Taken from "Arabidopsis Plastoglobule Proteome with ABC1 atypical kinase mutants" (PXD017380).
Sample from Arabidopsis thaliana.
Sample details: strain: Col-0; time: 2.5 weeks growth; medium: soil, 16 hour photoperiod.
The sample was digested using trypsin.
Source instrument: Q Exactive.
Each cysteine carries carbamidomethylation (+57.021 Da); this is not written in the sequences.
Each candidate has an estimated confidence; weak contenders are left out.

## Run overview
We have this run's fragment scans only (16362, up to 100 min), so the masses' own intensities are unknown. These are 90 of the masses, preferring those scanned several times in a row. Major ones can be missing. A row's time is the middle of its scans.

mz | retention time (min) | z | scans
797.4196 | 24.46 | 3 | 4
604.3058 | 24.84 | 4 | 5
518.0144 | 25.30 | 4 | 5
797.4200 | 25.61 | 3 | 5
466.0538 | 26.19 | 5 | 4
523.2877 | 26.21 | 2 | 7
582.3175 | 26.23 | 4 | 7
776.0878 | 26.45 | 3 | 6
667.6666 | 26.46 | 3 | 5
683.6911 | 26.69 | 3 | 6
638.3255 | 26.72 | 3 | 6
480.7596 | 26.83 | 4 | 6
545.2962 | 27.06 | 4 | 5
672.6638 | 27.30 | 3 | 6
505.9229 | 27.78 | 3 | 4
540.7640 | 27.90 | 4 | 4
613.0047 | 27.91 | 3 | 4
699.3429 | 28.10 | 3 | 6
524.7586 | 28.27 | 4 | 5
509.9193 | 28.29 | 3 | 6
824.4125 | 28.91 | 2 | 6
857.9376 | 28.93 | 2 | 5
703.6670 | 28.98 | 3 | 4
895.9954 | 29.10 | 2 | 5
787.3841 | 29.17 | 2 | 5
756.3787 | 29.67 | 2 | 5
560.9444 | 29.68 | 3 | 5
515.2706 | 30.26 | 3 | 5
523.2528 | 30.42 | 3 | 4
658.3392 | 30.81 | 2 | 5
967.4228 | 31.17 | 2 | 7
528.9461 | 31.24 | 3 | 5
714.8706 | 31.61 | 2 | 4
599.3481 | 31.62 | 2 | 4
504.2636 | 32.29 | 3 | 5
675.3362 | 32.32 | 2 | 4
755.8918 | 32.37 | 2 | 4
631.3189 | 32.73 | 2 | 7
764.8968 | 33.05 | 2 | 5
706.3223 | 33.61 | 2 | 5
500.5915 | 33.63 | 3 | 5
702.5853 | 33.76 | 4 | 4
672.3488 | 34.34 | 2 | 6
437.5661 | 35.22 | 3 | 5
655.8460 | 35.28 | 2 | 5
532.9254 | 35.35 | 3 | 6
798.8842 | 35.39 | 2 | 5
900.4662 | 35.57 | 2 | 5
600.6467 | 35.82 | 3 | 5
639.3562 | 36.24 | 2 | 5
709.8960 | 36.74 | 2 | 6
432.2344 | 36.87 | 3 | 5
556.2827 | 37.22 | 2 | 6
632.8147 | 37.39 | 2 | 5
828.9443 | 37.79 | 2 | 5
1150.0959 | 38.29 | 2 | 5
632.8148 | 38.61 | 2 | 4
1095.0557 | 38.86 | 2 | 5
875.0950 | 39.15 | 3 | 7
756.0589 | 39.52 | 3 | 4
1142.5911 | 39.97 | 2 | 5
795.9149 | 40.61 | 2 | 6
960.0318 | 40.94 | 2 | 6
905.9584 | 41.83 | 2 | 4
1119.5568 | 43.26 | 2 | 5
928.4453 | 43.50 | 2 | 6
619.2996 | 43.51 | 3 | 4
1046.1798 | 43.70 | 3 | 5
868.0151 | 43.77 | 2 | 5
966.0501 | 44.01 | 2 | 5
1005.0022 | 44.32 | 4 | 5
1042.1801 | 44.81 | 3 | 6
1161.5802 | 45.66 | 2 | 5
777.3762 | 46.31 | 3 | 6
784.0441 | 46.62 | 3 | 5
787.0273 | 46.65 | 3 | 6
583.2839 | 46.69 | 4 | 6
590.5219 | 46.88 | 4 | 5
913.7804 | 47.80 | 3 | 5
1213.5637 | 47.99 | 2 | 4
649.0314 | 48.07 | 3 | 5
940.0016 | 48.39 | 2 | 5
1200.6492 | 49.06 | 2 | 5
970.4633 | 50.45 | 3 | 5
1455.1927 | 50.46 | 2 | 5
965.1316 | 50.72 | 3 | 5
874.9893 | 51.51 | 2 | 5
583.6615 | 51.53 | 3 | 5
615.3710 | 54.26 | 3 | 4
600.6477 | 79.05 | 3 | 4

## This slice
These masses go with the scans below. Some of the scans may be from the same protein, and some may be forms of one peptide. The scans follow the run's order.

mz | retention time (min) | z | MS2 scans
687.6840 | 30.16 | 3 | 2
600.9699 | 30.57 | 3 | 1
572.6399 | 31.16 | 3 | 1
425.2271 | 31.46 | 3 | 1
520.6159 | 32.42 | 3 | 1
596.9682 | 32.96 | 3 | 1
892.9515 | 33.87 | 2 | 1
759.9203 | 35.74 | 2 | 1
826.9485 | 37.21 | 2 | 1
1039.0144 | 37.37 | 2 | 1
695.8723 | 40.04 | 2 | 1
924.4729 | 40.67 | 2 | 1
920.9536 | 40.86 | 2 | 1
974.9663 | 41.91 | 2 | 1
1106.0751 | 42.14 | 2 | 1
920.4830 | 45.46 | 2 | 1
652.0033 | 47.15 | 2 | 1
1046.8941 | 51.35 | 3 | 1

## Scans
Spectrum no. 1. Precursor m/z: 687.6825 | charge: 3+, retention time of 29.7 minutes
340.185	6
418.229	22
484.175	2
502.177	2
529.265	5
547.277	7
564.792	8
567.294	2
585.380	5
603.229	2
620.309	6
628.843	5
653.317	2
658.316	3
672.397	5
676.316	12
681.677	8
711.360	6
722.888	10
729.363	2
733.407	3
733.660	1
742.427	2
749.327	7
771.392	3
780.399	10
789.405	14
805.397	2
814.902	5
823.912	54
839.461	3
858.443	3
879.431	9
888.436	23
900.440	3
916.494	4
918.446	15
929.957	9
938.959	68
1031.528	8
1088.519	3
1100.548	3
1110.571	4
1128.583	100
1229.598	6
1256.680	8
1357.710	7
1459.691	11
Explained peaks: 418.229 y4+, 529.265 y5-H2O+, 547.277 y5+, 564.792 y10++, 628.843 y11++, 658.316 y6-H2O+, 676.316 y6+, 681.677 p-H2O+++, 711.360 int(PLEIEE), 722.888 y13++, 771.392 y7-H2O+, 780.399 y14++, 789.405 y7+, 814.902 y15-H2O++, 823.912 y15++, 879.431 y16-H2O++, 888.436 y16++, 900.440 y8-H2O+, 918.446 y8+, 929.957 y17-H2O++, 938.959 y17++, 1031.528 y9+, 1110.571 y10-H2O+, 1128.583 y10+, 1256.680 y11+, 1357.710 y12+
Match: ALTESDSTKPLEIEEPSSK
Match confidence: very high
Protein: hypothetical protein (AXX17_At5g34440, A0A178UAG3)

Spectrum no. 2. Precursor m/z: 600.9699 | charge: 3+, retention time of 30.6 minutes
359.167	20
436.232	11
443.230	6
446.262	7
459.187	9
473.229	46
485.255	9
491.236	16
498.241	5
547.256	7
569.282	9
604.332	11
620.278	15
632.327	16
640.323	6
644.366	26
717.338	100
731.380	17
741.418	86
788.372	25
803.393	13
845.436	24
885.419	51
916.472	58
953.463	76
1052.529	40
Explained peaks: 359.167 y5++, 473.229 y3-H2O+, 485.255 b4+, 491.236 y3+, 620.278 y4+, 632.327 b5+, 717.338 y5+, 731.380 b6+, 788.372 y6+, 845.436 b7+, 885.419 y7+, 916.472 b8+
Match: LYAHFVNAPAPEW[Oxidation]NR
Match confidence: moderate
Protein: Thylakoid lumenal 19 kDa protein, chloroplastic (At3g63540, P82658), if the peptide is right

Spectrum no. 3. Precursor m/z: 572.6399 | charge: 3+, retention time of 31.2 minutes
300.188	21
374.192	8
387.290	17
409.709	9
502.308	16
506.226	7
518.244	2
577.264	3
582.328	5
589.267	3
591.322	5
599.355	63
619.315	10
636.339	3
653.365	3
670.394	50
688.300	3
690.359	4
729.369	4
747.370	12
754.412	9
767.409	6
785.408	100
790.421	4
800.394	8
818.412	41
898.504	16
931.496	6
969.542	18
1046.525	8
Explained peaks: 374.192 b6++, 409.709 b7++, 506.226 b4+, 582.328 y5-NH3+, 591.322 a5+, 599.355 y5+, 619.315 b5+, 653.365 y6-NH3+, 670.394 y6+, 729.369 b6-H2O+, 747.370 b6+, 754.412 b7-CH4SO+, 767.409 y7-H2O+, 790.421 a7+, 800.394 b7-H2O+, 818.412 b7+, 898.504 y8+, 931.496 b8+, 969.542 y9+, 1046.525 b9+
Match: TKEM[Oxidation]IQAIDAPDIVR
Match confidence: very high
Protein: Probable plastid-lipid-associated protein 8, chloroplastic (PAP8, Q941D3)

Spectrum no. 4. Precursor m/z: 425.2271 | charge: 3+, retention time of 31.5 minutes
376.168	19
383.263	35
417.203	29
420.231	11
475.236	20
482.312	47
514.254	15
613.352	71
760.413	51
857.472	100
Explained peaks: 417.203 b4+, 482.312 y4+, 514.254 b5+, 613.352 y5+, 760.413 y6+, 857.472 y7+
Match: TSEVPFMVVHK
Match confidence: high
Protein: Translocon-associated protein subunit beta (AXX17_At5g13480, A0A178UED6)

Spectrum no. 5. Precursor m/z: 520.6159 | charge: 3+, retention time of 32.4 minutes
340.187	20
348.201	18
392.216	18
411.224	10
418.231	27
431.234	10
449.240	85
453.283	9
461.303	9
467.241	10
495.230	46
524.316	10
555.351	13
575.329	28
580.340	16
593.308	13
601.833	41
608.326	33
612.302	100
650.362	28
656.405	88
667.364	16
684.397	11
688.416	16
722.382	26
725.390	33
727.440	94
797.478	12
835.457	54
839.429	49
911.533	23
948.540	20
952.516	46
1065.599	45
Explained peaks: 392.216 y4+, 418.231 b7++, 449.240 y5+, 575.329 int(PHLLN), 601.833 y11++, 608.326 b5+, 612.302 y6+, 650.362 y12++, 688.416 int(PHLLNL), 725.390 y7+, 835.457 b7+, 839.429 y8+, 948.540 b8+, 952.516 y9+, 1065.599 y10+
Match: IM[Oxidation]PHLLNLYGSSAK
Match confidence: very high
Protein: Nuclear transport factor 2 (NTF2) family protein (MUK11.15, Q9FMC7)

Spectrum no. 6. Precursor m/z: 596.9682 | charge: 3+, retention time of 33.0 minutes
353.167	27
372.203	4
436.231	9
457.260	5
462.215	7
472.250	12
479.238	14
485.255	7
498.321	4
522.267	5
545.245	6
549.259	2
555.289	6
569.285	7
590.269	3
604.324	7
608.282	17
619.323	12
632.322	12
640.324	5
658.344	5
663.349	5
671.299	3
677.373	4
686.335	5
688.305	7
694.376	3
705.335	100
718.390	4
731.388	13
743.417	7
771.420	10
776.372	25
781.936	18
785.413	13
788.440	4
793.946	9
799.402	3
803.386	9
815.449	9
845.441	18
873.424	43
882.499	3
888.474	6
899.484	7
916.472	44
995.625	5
Explained peaks: 353.167 y5++, 457.260 a4+, 462.215 y3-NH3+, 479.238 y3+, 485.255 b4+, 590.269 y4-H2O+, 604.324 a5+, 608.282 y4+, 632.322 b5+, 688.305 y5-NH3+, 705.335 y5+, 731.388 b6+, 776.372 y6+, 845.441 b7+, 873.424 y7+, 888.474 a8+, 916.472 b8+
Match: LYAHFVNAPAPEW[Trp->Kynurenin]NR
Match confidence: high
Protein: Thylakoid lumenal 19 kDa protein, chloroplastic (At3g63540, P82658)

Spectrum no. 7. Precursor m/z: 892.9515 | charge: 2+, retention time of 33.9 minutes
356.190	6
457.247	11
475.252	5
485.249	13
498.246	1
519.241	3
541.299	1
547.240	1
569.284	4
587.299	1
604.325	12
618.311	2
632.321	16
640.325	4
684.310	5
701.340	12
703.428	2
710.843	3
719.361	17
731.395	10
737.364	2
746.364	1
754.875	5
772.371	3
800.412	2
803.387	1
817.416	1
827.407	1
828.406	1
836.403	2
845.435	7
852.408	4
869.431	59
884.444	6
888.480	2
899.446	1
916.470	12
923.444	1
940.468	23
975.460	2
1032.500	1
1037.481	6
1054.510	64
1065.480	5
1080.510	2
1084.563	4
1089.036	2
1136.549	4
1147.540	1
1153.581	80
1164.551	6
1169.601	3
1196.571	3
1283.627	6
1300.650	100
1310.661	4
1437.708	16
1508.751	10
Compared with scan 6, this peptide measures about 3.99 Da lighter. The peaks in common include scan 6's b4+, b5+, b6+, b7+ and b8+. Moved by the same mass: scan 6's y5+ to 701.340, y6+ to 772.371, y7+ to 869.431.
Explained peaks: 485.249 b4+, 498.246 int(HFVN), 519.241 y9-NH3++, 604.325 a5+, 632.321 b5+, 684.310 y5-NH3+, 701.340 y5+, 710.843 y12-NH3++, 719.361 y12++, 731.395 b6+, 746.364 y13-NH3++, 754.875 y13++, 772.371 y6+, 828.406 b7-NH3+, 836.403 y14++, 845.435 b7+, 852.408 y7-NH3+, 869.431 y7+, 884.444 p-NH3++, 888.480 a8+, 899.446 b8-NH3+, 916.470 b8+, 923.444 y8-NH3+, 940.468 y8+, 1037.481 y9-NH3+, 1054.510 y9+, 1084.563 b10+, 1136.549 y10-NH3+, 1153.581 y10+, 1283.627 y11-NH3+, 1300.650 y11+, 1310.661 b12+, 1437.708 y12+, 1508.751 y13+
Match: LYAHFVNAPAPEWNR
Match confidence: very high
Protein: Thylakoid lumenal 19 kDa protein, chloroplastic (At3g63540, P82658)

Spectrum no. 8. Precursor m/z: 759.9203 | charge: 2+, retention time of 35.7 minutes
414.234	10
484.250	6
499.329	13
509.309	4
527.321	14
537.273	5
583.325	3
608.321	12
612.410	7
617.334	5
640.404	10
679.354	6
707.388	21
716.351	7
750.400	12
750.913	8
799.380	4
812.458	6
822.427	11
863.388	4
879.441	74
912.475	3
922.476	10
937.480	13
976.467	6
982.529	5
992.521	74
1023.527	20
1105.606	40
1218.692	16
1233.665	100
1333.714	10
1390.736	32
Explained peaks: 414.234 b4+, 499.329 a5+, 509.309 b5-H2O+, 527.321 b5+, 537.273 y4+, 608.321 y5+, 612.410 a6+, 640.404 b6+, 707.388 y6+, 750.913 p-H2O++, 812.458 b8+, 822.427 y7+, 879.441 y8+, 992.521 y9+, 1105.606 y10+, 1218.692 y11+, 1333.714 y12+, 1390.736 y13+
Match: KGDLLLGDVAFQSR
Match confidence: very high
Protein: Mitochondrial outer membrane protein porin 1 (VDAC1, Q9SRH5)

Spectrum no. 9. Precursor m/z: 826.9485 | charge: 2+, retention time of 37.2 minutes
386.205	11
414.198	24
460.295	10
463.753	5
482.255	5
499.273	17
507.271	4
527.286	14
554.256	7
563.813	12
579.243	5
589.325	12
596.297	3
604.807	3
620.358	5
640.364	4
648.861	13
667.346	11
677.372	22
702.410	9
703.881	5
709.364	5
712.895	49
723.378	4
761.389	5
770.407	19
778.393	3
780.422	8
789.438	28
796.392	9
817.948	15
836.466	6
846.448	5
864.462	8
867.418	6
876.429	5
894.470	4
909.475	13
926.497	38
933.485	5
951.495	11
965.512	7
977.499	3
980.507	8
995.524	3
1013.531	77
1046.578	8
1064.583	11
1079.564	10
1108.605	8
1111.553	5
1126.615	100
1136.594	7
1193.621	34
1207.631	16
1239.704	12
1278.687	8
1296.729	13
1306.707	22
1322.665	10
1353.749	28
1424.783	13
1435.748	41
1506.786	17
Explained peaks: 386.205 a5+, 414.198 b5+, 463.753 y8++, 507.271 y9++, 527.286 b6+, 563.813 y10++, 589.325 y5+, 620.358 y11++, 640.364 b7+, 648.861 y12++, 677.372 y13++, 702.410 y6+, 703.881 y14-H2O++, 709.364 b14-H2O++, 712.895 y14++, 770.407 y15++, 789.438 y7+, 817.948 p-H2O++, 836.466 a9+, 846.448 b9-H2O+, 864.462 b9+, 909.475 y8-NH3+, 926.497 y8+, 933.485 b10-H2O+, 951.495 b10+, 995.524 y9-H2O+, 1013.531 y9+, 1046.578 b11-H2O+, 1064.583 b11+, 1108.605 y10-H2O+, 1126.615 y10+, 1193.621 b12+, 1239.704 y11+, 1296.729 y12+, 1306.707 b13+, 1353.749 y13+, 1424.783 y14+, 1435.748 b14+, 1506.786 b15+
Match: LDAGGILSHSIELEAK
Match confidence: very high
Protein: Translocon-associated protein subunit beta (AXX17_At5g13480, A0A178UED6)

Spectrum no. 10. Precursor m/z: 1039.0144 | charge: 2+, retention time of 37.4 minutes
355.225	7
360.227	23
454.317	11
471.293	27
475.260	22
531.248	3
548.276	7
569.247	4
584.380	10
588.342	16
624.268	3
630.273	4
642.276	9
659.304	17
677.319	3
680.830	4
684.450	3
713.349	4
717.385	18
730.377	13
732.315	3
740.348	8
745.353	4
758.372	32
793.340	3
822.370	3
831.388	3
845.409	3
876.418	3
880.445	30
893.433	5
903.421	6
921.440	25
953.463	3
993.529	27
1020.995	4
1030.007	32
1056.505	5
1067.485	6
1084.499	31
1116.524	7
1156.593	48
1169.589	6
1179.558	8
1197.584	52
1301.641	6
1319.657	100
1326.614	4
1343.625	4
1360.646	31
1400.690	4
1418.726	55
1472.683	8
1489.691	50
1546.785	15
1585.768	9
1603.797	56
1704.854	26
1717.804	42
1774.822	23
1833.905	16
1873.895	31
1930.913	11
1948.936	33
Explained peaks: 360.227 y4+, 531.248 b5+, 588.342 y6+, 642.276 b6-NH3+, 659.304 b6+, 680.830 b11++, 717.385 y7+, 730.377 a7+, 745.353 b12++, 758.372 b7+, 880.445 y8+, 903.421 b8-H2O+, 921.440 b8+, 993.529 y9+, 1030.007 p-H2O++, 1056.505 a9+, 1067.485 b9-NH3+, 1084.499 b9+, 1156.593 y10+, 1169.589 a10+, 1197.584 b10+, 1301.641 y11-H2O+, 1319.657 y11+, 1343.625 b11-NH3+, 1360.646 b11+, 1418.726 y12+, 1489.691 b12+, 1546.785 y13+, 1585.768 b13-NH3+, 1603.797 y14+, 1704.854 y15+, 1717.804 b14+, 1774.822 b15+, 1833.905 y16+, 1873.895 b16+, 1930.913 b17+, 1948.936 y17+
Match: KDETGQVYYLYEIDGVGK
Match confidence: very high
Protein: Thylakoid lumenal 19 kDa protein, chloroplastic (At3g63540, P82658)

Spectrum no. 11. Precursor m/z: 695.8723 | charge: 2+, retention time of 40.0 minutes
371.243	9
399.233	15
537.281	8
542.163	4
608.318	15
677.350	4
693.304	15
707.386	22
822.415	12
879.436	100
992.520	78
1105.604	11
Against scan 8, this peptide measures about 128.10 Da lighter. Recurring here: that scan's y4+, y5+, y6+, y7+, y8+, y9+ and y10+.
Explained peaks: 537.281 y4+, 608.318 y5+, 707.386 y6+, 822.415 y7+, 879.436 y8+, 992.520 y9+, 1105.604 y10+
Match: GDLLLGDVAFQSR
Match confidence: very high
Protein: Mitochondrial outer membrane protein porin 1 (VDAC1, Q9SRH5)

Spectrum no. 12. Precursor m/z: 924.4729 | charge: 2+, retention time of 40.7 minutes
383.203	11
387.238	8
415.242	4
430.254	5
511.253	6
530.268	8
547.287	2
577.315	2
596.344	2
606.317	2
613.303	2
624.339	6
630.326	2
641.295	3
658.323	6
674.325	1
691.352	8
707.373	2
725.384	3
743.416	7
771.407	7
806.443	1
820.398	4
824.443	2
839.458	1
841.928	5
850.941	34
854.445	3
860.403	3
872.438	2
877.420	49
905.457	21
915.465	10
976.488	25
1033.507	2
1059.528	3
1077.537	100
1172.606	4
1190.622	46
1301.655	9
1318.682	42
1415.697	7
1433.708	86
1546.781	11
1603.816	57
Explained peaks: 511.253 int(PGIDQ), 530.268 b5+, 577.315 y5+, 624.339 int(PGIDQI), 630.326 a6+, 641.295 b6-NH3+, 658.323 b6+, 674.325 y6-NH3+, 691.352 y6+, 743.416 a7+, 771.407 b7+, 820.398 y7+, 841.928 y16-H2O++, 850.941 y16++, 854.445 b8-H2O+, 877.420 y8+, 915.465 p-H2O++, 976.488 y9+, 1059.528 y10-H2O+, 1077.537 y10+, 1172.606 y11-H2O+, 1190.622 y11+, 1301.655 y12-NH3+, 1318.682 y12+, 1415.697 y13-H2O+, 1433.708 y13+, 1546.781 y14+, 1603.816 y15+
Match: FPGIDQITVGENFSPAR
Match confidence: very high
Protein: Stress-response A/B barrel domain-containing protein UP3 (UP3, Q9SIP1)

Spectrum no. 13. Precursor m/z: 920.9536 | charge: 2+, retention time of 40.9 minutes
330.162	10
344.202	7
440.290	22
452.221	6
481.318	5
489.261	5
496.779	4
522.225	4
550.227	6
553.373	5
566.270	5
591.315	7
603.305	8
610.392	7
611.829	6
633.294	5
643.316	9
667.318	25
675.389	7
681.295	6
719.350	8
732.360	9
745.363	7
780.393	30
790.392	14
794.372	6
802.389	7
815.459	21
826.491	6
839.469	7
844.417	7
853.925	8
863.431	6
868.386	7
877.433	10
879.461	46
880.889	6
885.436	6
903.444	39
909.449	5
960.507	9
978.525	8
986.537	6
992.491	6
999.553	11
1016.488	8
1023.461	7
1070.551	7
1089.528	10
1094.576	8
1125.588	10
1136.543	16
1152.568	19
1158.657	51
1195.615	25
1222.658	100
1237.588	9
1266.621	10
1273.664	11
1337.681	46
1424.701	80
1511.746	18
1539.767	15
Explained peaks: 330.162 b3+, 566.270 y5+, 603.305 y11-NH3++, 611.829 y11++, 667.318 y6+, 780.393 y7+, 815.459 y8-CH4SO+, 863.431 y16++, 879.461 y8+, 960.507 y9-H2O+, 978.525 y9+, 1125.588 y10+, 1158.657 y11-CH4SO+, 1222.658 y11+, 1337.681 y12+, 1424.701 y13+, 1511.746 y14+
Match: DTLSSDPFVVITM[Oxidation]GSQK
Match confidence: very high
Protein: phosphoglucomutase (alpha-D-glucose-1,6-bisphosphate-dependent) (AT9943_LOCUS5174, A0A7G2E3S3)

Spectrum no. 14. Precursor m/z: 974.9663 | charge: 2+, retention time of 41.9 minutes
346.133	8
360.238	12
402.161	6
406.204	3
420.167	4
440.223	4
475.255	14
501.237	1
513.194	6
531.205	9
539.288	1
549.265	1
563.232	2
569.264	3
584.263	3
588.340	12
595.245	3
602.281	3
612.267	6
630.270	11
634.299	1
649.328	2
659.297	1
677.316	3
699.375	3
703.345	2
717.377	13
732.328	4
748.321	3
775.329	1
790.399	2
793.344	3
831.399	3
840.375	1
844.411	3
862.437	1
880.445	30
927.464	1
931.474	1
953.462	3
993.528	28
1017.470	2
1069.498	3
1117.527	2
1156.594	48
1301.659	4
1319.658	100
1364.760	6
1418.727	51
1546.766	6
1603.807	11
Relative to scan 10, the neutral mass is about 128.10 Da lighter. Shared peaks include that scan's y7+, y8+, y9+, y10+, y11+, y12+, y13+ and y14+. Moved by the same mass: that scan's b6+ to 531.205 (b5+ here), b7+ to 630.270 (b6+ here), b8+ to 793.344 (b7+ here), b10+ to 1069.498 (b9+ here).
Explained peaks: 440.223 int(YYL), 475.255 y5+, 513.194 b5-H2O+, 531.205 b5+, 539.288 int(VYYL), 569.264 int(YLYE), 588.340 y6+, 602.281 a6+, 612.267 b6-H2O+, 630.270 b6+, 699.375 y7-H2O+, 717.377 y7+, 775.329 b7-H2O+, 793.344 b7+, 844.411 y15-NH3++, 862.437 y8-H2O+, 880.445 y8+, 993.528 y9+, 1069.498 b9+, 1156.594 y10+, 1301.659 y11-H2O+, 1319.658 y11+, 1418.727 y12+, 1546.766 y13+, 1603.807 y14+
Match: DETGQVYYLYEIDGVGK
Match confidence: very high
Protein: Thylakoid lumenal 19 kDa protein, chloroplastic (At3g63540, P82658)

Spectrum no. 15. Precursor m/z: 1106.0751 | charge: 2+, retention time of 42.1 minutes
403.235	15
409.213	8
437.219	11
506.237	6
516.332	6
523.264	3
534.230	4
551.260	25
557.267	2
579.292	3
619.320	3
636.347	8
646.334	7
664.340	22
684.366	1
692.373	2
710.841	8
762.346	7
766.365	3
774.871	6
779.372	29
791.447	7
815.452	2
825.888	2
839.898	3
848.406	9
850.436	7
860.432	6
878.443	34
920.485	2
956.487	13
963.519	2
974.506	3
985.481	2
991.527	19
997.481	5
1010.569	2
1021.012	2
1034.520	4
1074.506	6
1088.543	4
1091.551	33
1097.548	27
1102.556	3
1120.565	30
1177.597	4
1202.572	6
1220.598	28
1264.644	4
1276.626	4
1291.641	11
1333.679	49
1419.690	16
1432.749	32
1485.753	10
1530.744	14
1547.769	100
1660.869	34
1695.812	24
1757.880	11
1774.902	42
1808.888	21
Explained peaks: nothing assigned
Match: unidentified

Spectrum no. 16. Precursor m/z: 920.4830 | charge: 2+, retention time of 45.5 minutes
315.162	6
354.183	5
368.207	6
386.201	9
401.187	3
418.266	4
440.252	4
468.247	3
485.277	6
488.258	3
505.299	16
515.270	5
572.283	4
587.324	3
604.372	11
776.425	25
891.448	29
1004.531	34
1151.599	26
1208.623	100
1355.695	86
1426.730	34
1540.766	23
Explained peaks: 418.266 y4+, 468.247 b5-NH3+, 485.277 b5+, 505.299 y5+, 604.372 y6+, 776.425 y8+, 891.448 y9+, 1004.531 y10+, 1151.599 y11+, 1208.623 y12+, 1355.695 y13+, 1426.730 y14+, 1540.766 y15+
Match: VSINAFGFLDGDVSLTGK
Match confidence: very high
Protein: Probable plastid-lipid-associated protein 8, chloroplastic (PAP8, Q941D3)

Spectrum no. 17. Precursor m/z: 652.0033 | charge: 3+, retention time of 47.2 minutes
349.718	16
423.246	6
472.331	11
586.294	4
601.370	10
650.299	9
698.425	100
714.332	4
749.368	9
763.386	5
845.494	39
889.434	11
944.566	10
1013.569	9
Explained peaks: 349.718 b6++, 423.246 b7++, 698.425 b6+, 749.368 y12++, 845.494 b7+, 944.566 b8+
Match: AKRTIQFVDWCPTGFK
Match confidence: high
Protein: Tubulin alpha-1 chain (TUBA1, P11139)

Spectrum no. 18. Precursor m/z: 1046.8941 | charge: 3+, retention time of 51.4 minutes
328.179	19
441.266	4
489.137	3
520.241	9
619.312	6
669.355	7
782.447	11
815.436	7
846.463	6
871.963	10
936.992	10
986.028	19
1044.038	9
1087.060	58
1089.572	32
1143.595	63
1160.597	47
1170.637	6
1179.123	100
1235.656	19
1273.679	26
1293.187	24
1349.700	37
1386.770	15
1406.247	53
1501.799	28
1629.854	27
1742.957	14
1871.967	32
Explained peaks: 441.266 b4+, 520.241 y4+, 619.312 y5+, 669.355 b6+, 782.447 b7+, 815.436 y15++, 846.463 y7+, 871.963 y16++, 986.028 y18++, 1087.060 y20++, 1089.572 y10+, 1143.595 y21++, 1160.597 y11+, 1179.123 y22++, 1235.656 y23++, 1273.679 y12+, 1349.700 y25++, 1386.770 y13+, 1406.247 y26++, 1501.799 y14+, 1629.854 y15+, 1742.957 y16+, 1871.967 y17+
Match: DVILNNLALSDVELQDLIAGADKVVSEER
Match confidence: very high
Protein: Thylakoid lumenal 19 kDa protein, chloroplastic (At3g63540, P82658)

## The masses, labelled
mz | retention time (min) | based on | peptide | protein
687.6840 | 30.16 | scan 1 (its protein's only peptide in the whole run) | ALTESDSTKPLEIEEPSSK | hypothetical protein (A0A178UAG3) (rests on one peptide)
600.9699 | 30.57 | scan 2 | LYAHFVNAPAPEW[Oxidation]NR (uncertain) | At3g63540, if the peptide is right
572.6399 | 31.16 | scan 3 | TKEM[Oxidation]IQAIDAPDIVR | PAP8
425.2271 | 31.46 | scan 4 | TSEVPFMVVHK | Translocon-associated protein subunit beta (A0A178UED6)
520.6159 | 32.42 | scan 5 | IM[Oxidation]PHLLNLYGSSAK | MUK11.15
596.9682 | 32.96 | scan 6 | LYAHFVNAPAPEW[Trp->Kynurenin]NR | At3g63540
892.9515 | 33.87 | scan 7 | LYAHFVNAPAPEWNR | At3g63540
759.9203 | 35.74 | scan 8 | KGDLLLGDVAFQSR | VDAC1
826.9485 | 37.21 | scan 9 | LDAGGILSHSIELEAK | Translocon-associated protein subunit beta (A0A178UED6)
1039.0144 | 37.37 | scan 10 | KDETGQVYYLYEIDGVGK | At3g63540
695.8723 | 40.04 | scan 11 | GDLLLGDVAFQSR | VDAC1
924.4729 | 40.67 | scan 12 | FPGIDQITVGENFSPAR | UP3
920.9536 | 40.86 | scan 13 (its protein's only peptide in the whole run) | DTLSSDPFVVITM[Oxidation]GSQK | phosphoglucomutase (alpha-D-glucose-1,6-bisphosphate-dependent) (A0A7G2E3S3) (rests on one peptide)
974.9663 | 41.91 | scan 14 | DETGQVYYLYEIDGVGK | At3g63540
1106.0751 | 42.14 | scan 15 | unknown | -
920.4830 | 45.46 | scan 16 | VSINAFGFLDGDVSLTGK | PAP8
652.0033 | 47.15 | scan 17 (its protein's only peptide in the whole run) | AKRTIQFVDWCPTGFK | TUBA1 (rests on one peptide)
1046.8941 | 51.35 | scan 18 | DVILNNLALSDVELQDLIAGADKVVSEER | At3g63540

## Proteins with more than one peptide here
- Scans 3 and 16: 2 peptides of Probable plastid-lipid-associated protein 8, chloroplastic (PAP8, Q941D3). These scans cover residues 144-158 and 161-178 of its 239 residues.
- Scans 4 and 9: 2 peptides of Translocon-associated protein subunit beta (AXX17_At5g13480, A0A178UED6). These scans cover residues 25-35 and 92-107 of its 195 residues.
- Scans 6, 7, 10, 14 and 18: 4 peptides of Thylakoid lumenal 19 kDa protein, chloroplastic (At3g63540, P82658). These scans cover residues 138-184 and 197-211 of its 229 residues. Scan 2 may belong here too.
- Scans 8 and 11: 2 peptides of Mitochondrial outer membrane protein porin 1 (VDAC1, Q9SRH5). These scans cover residues 48-61 of its 276 residues.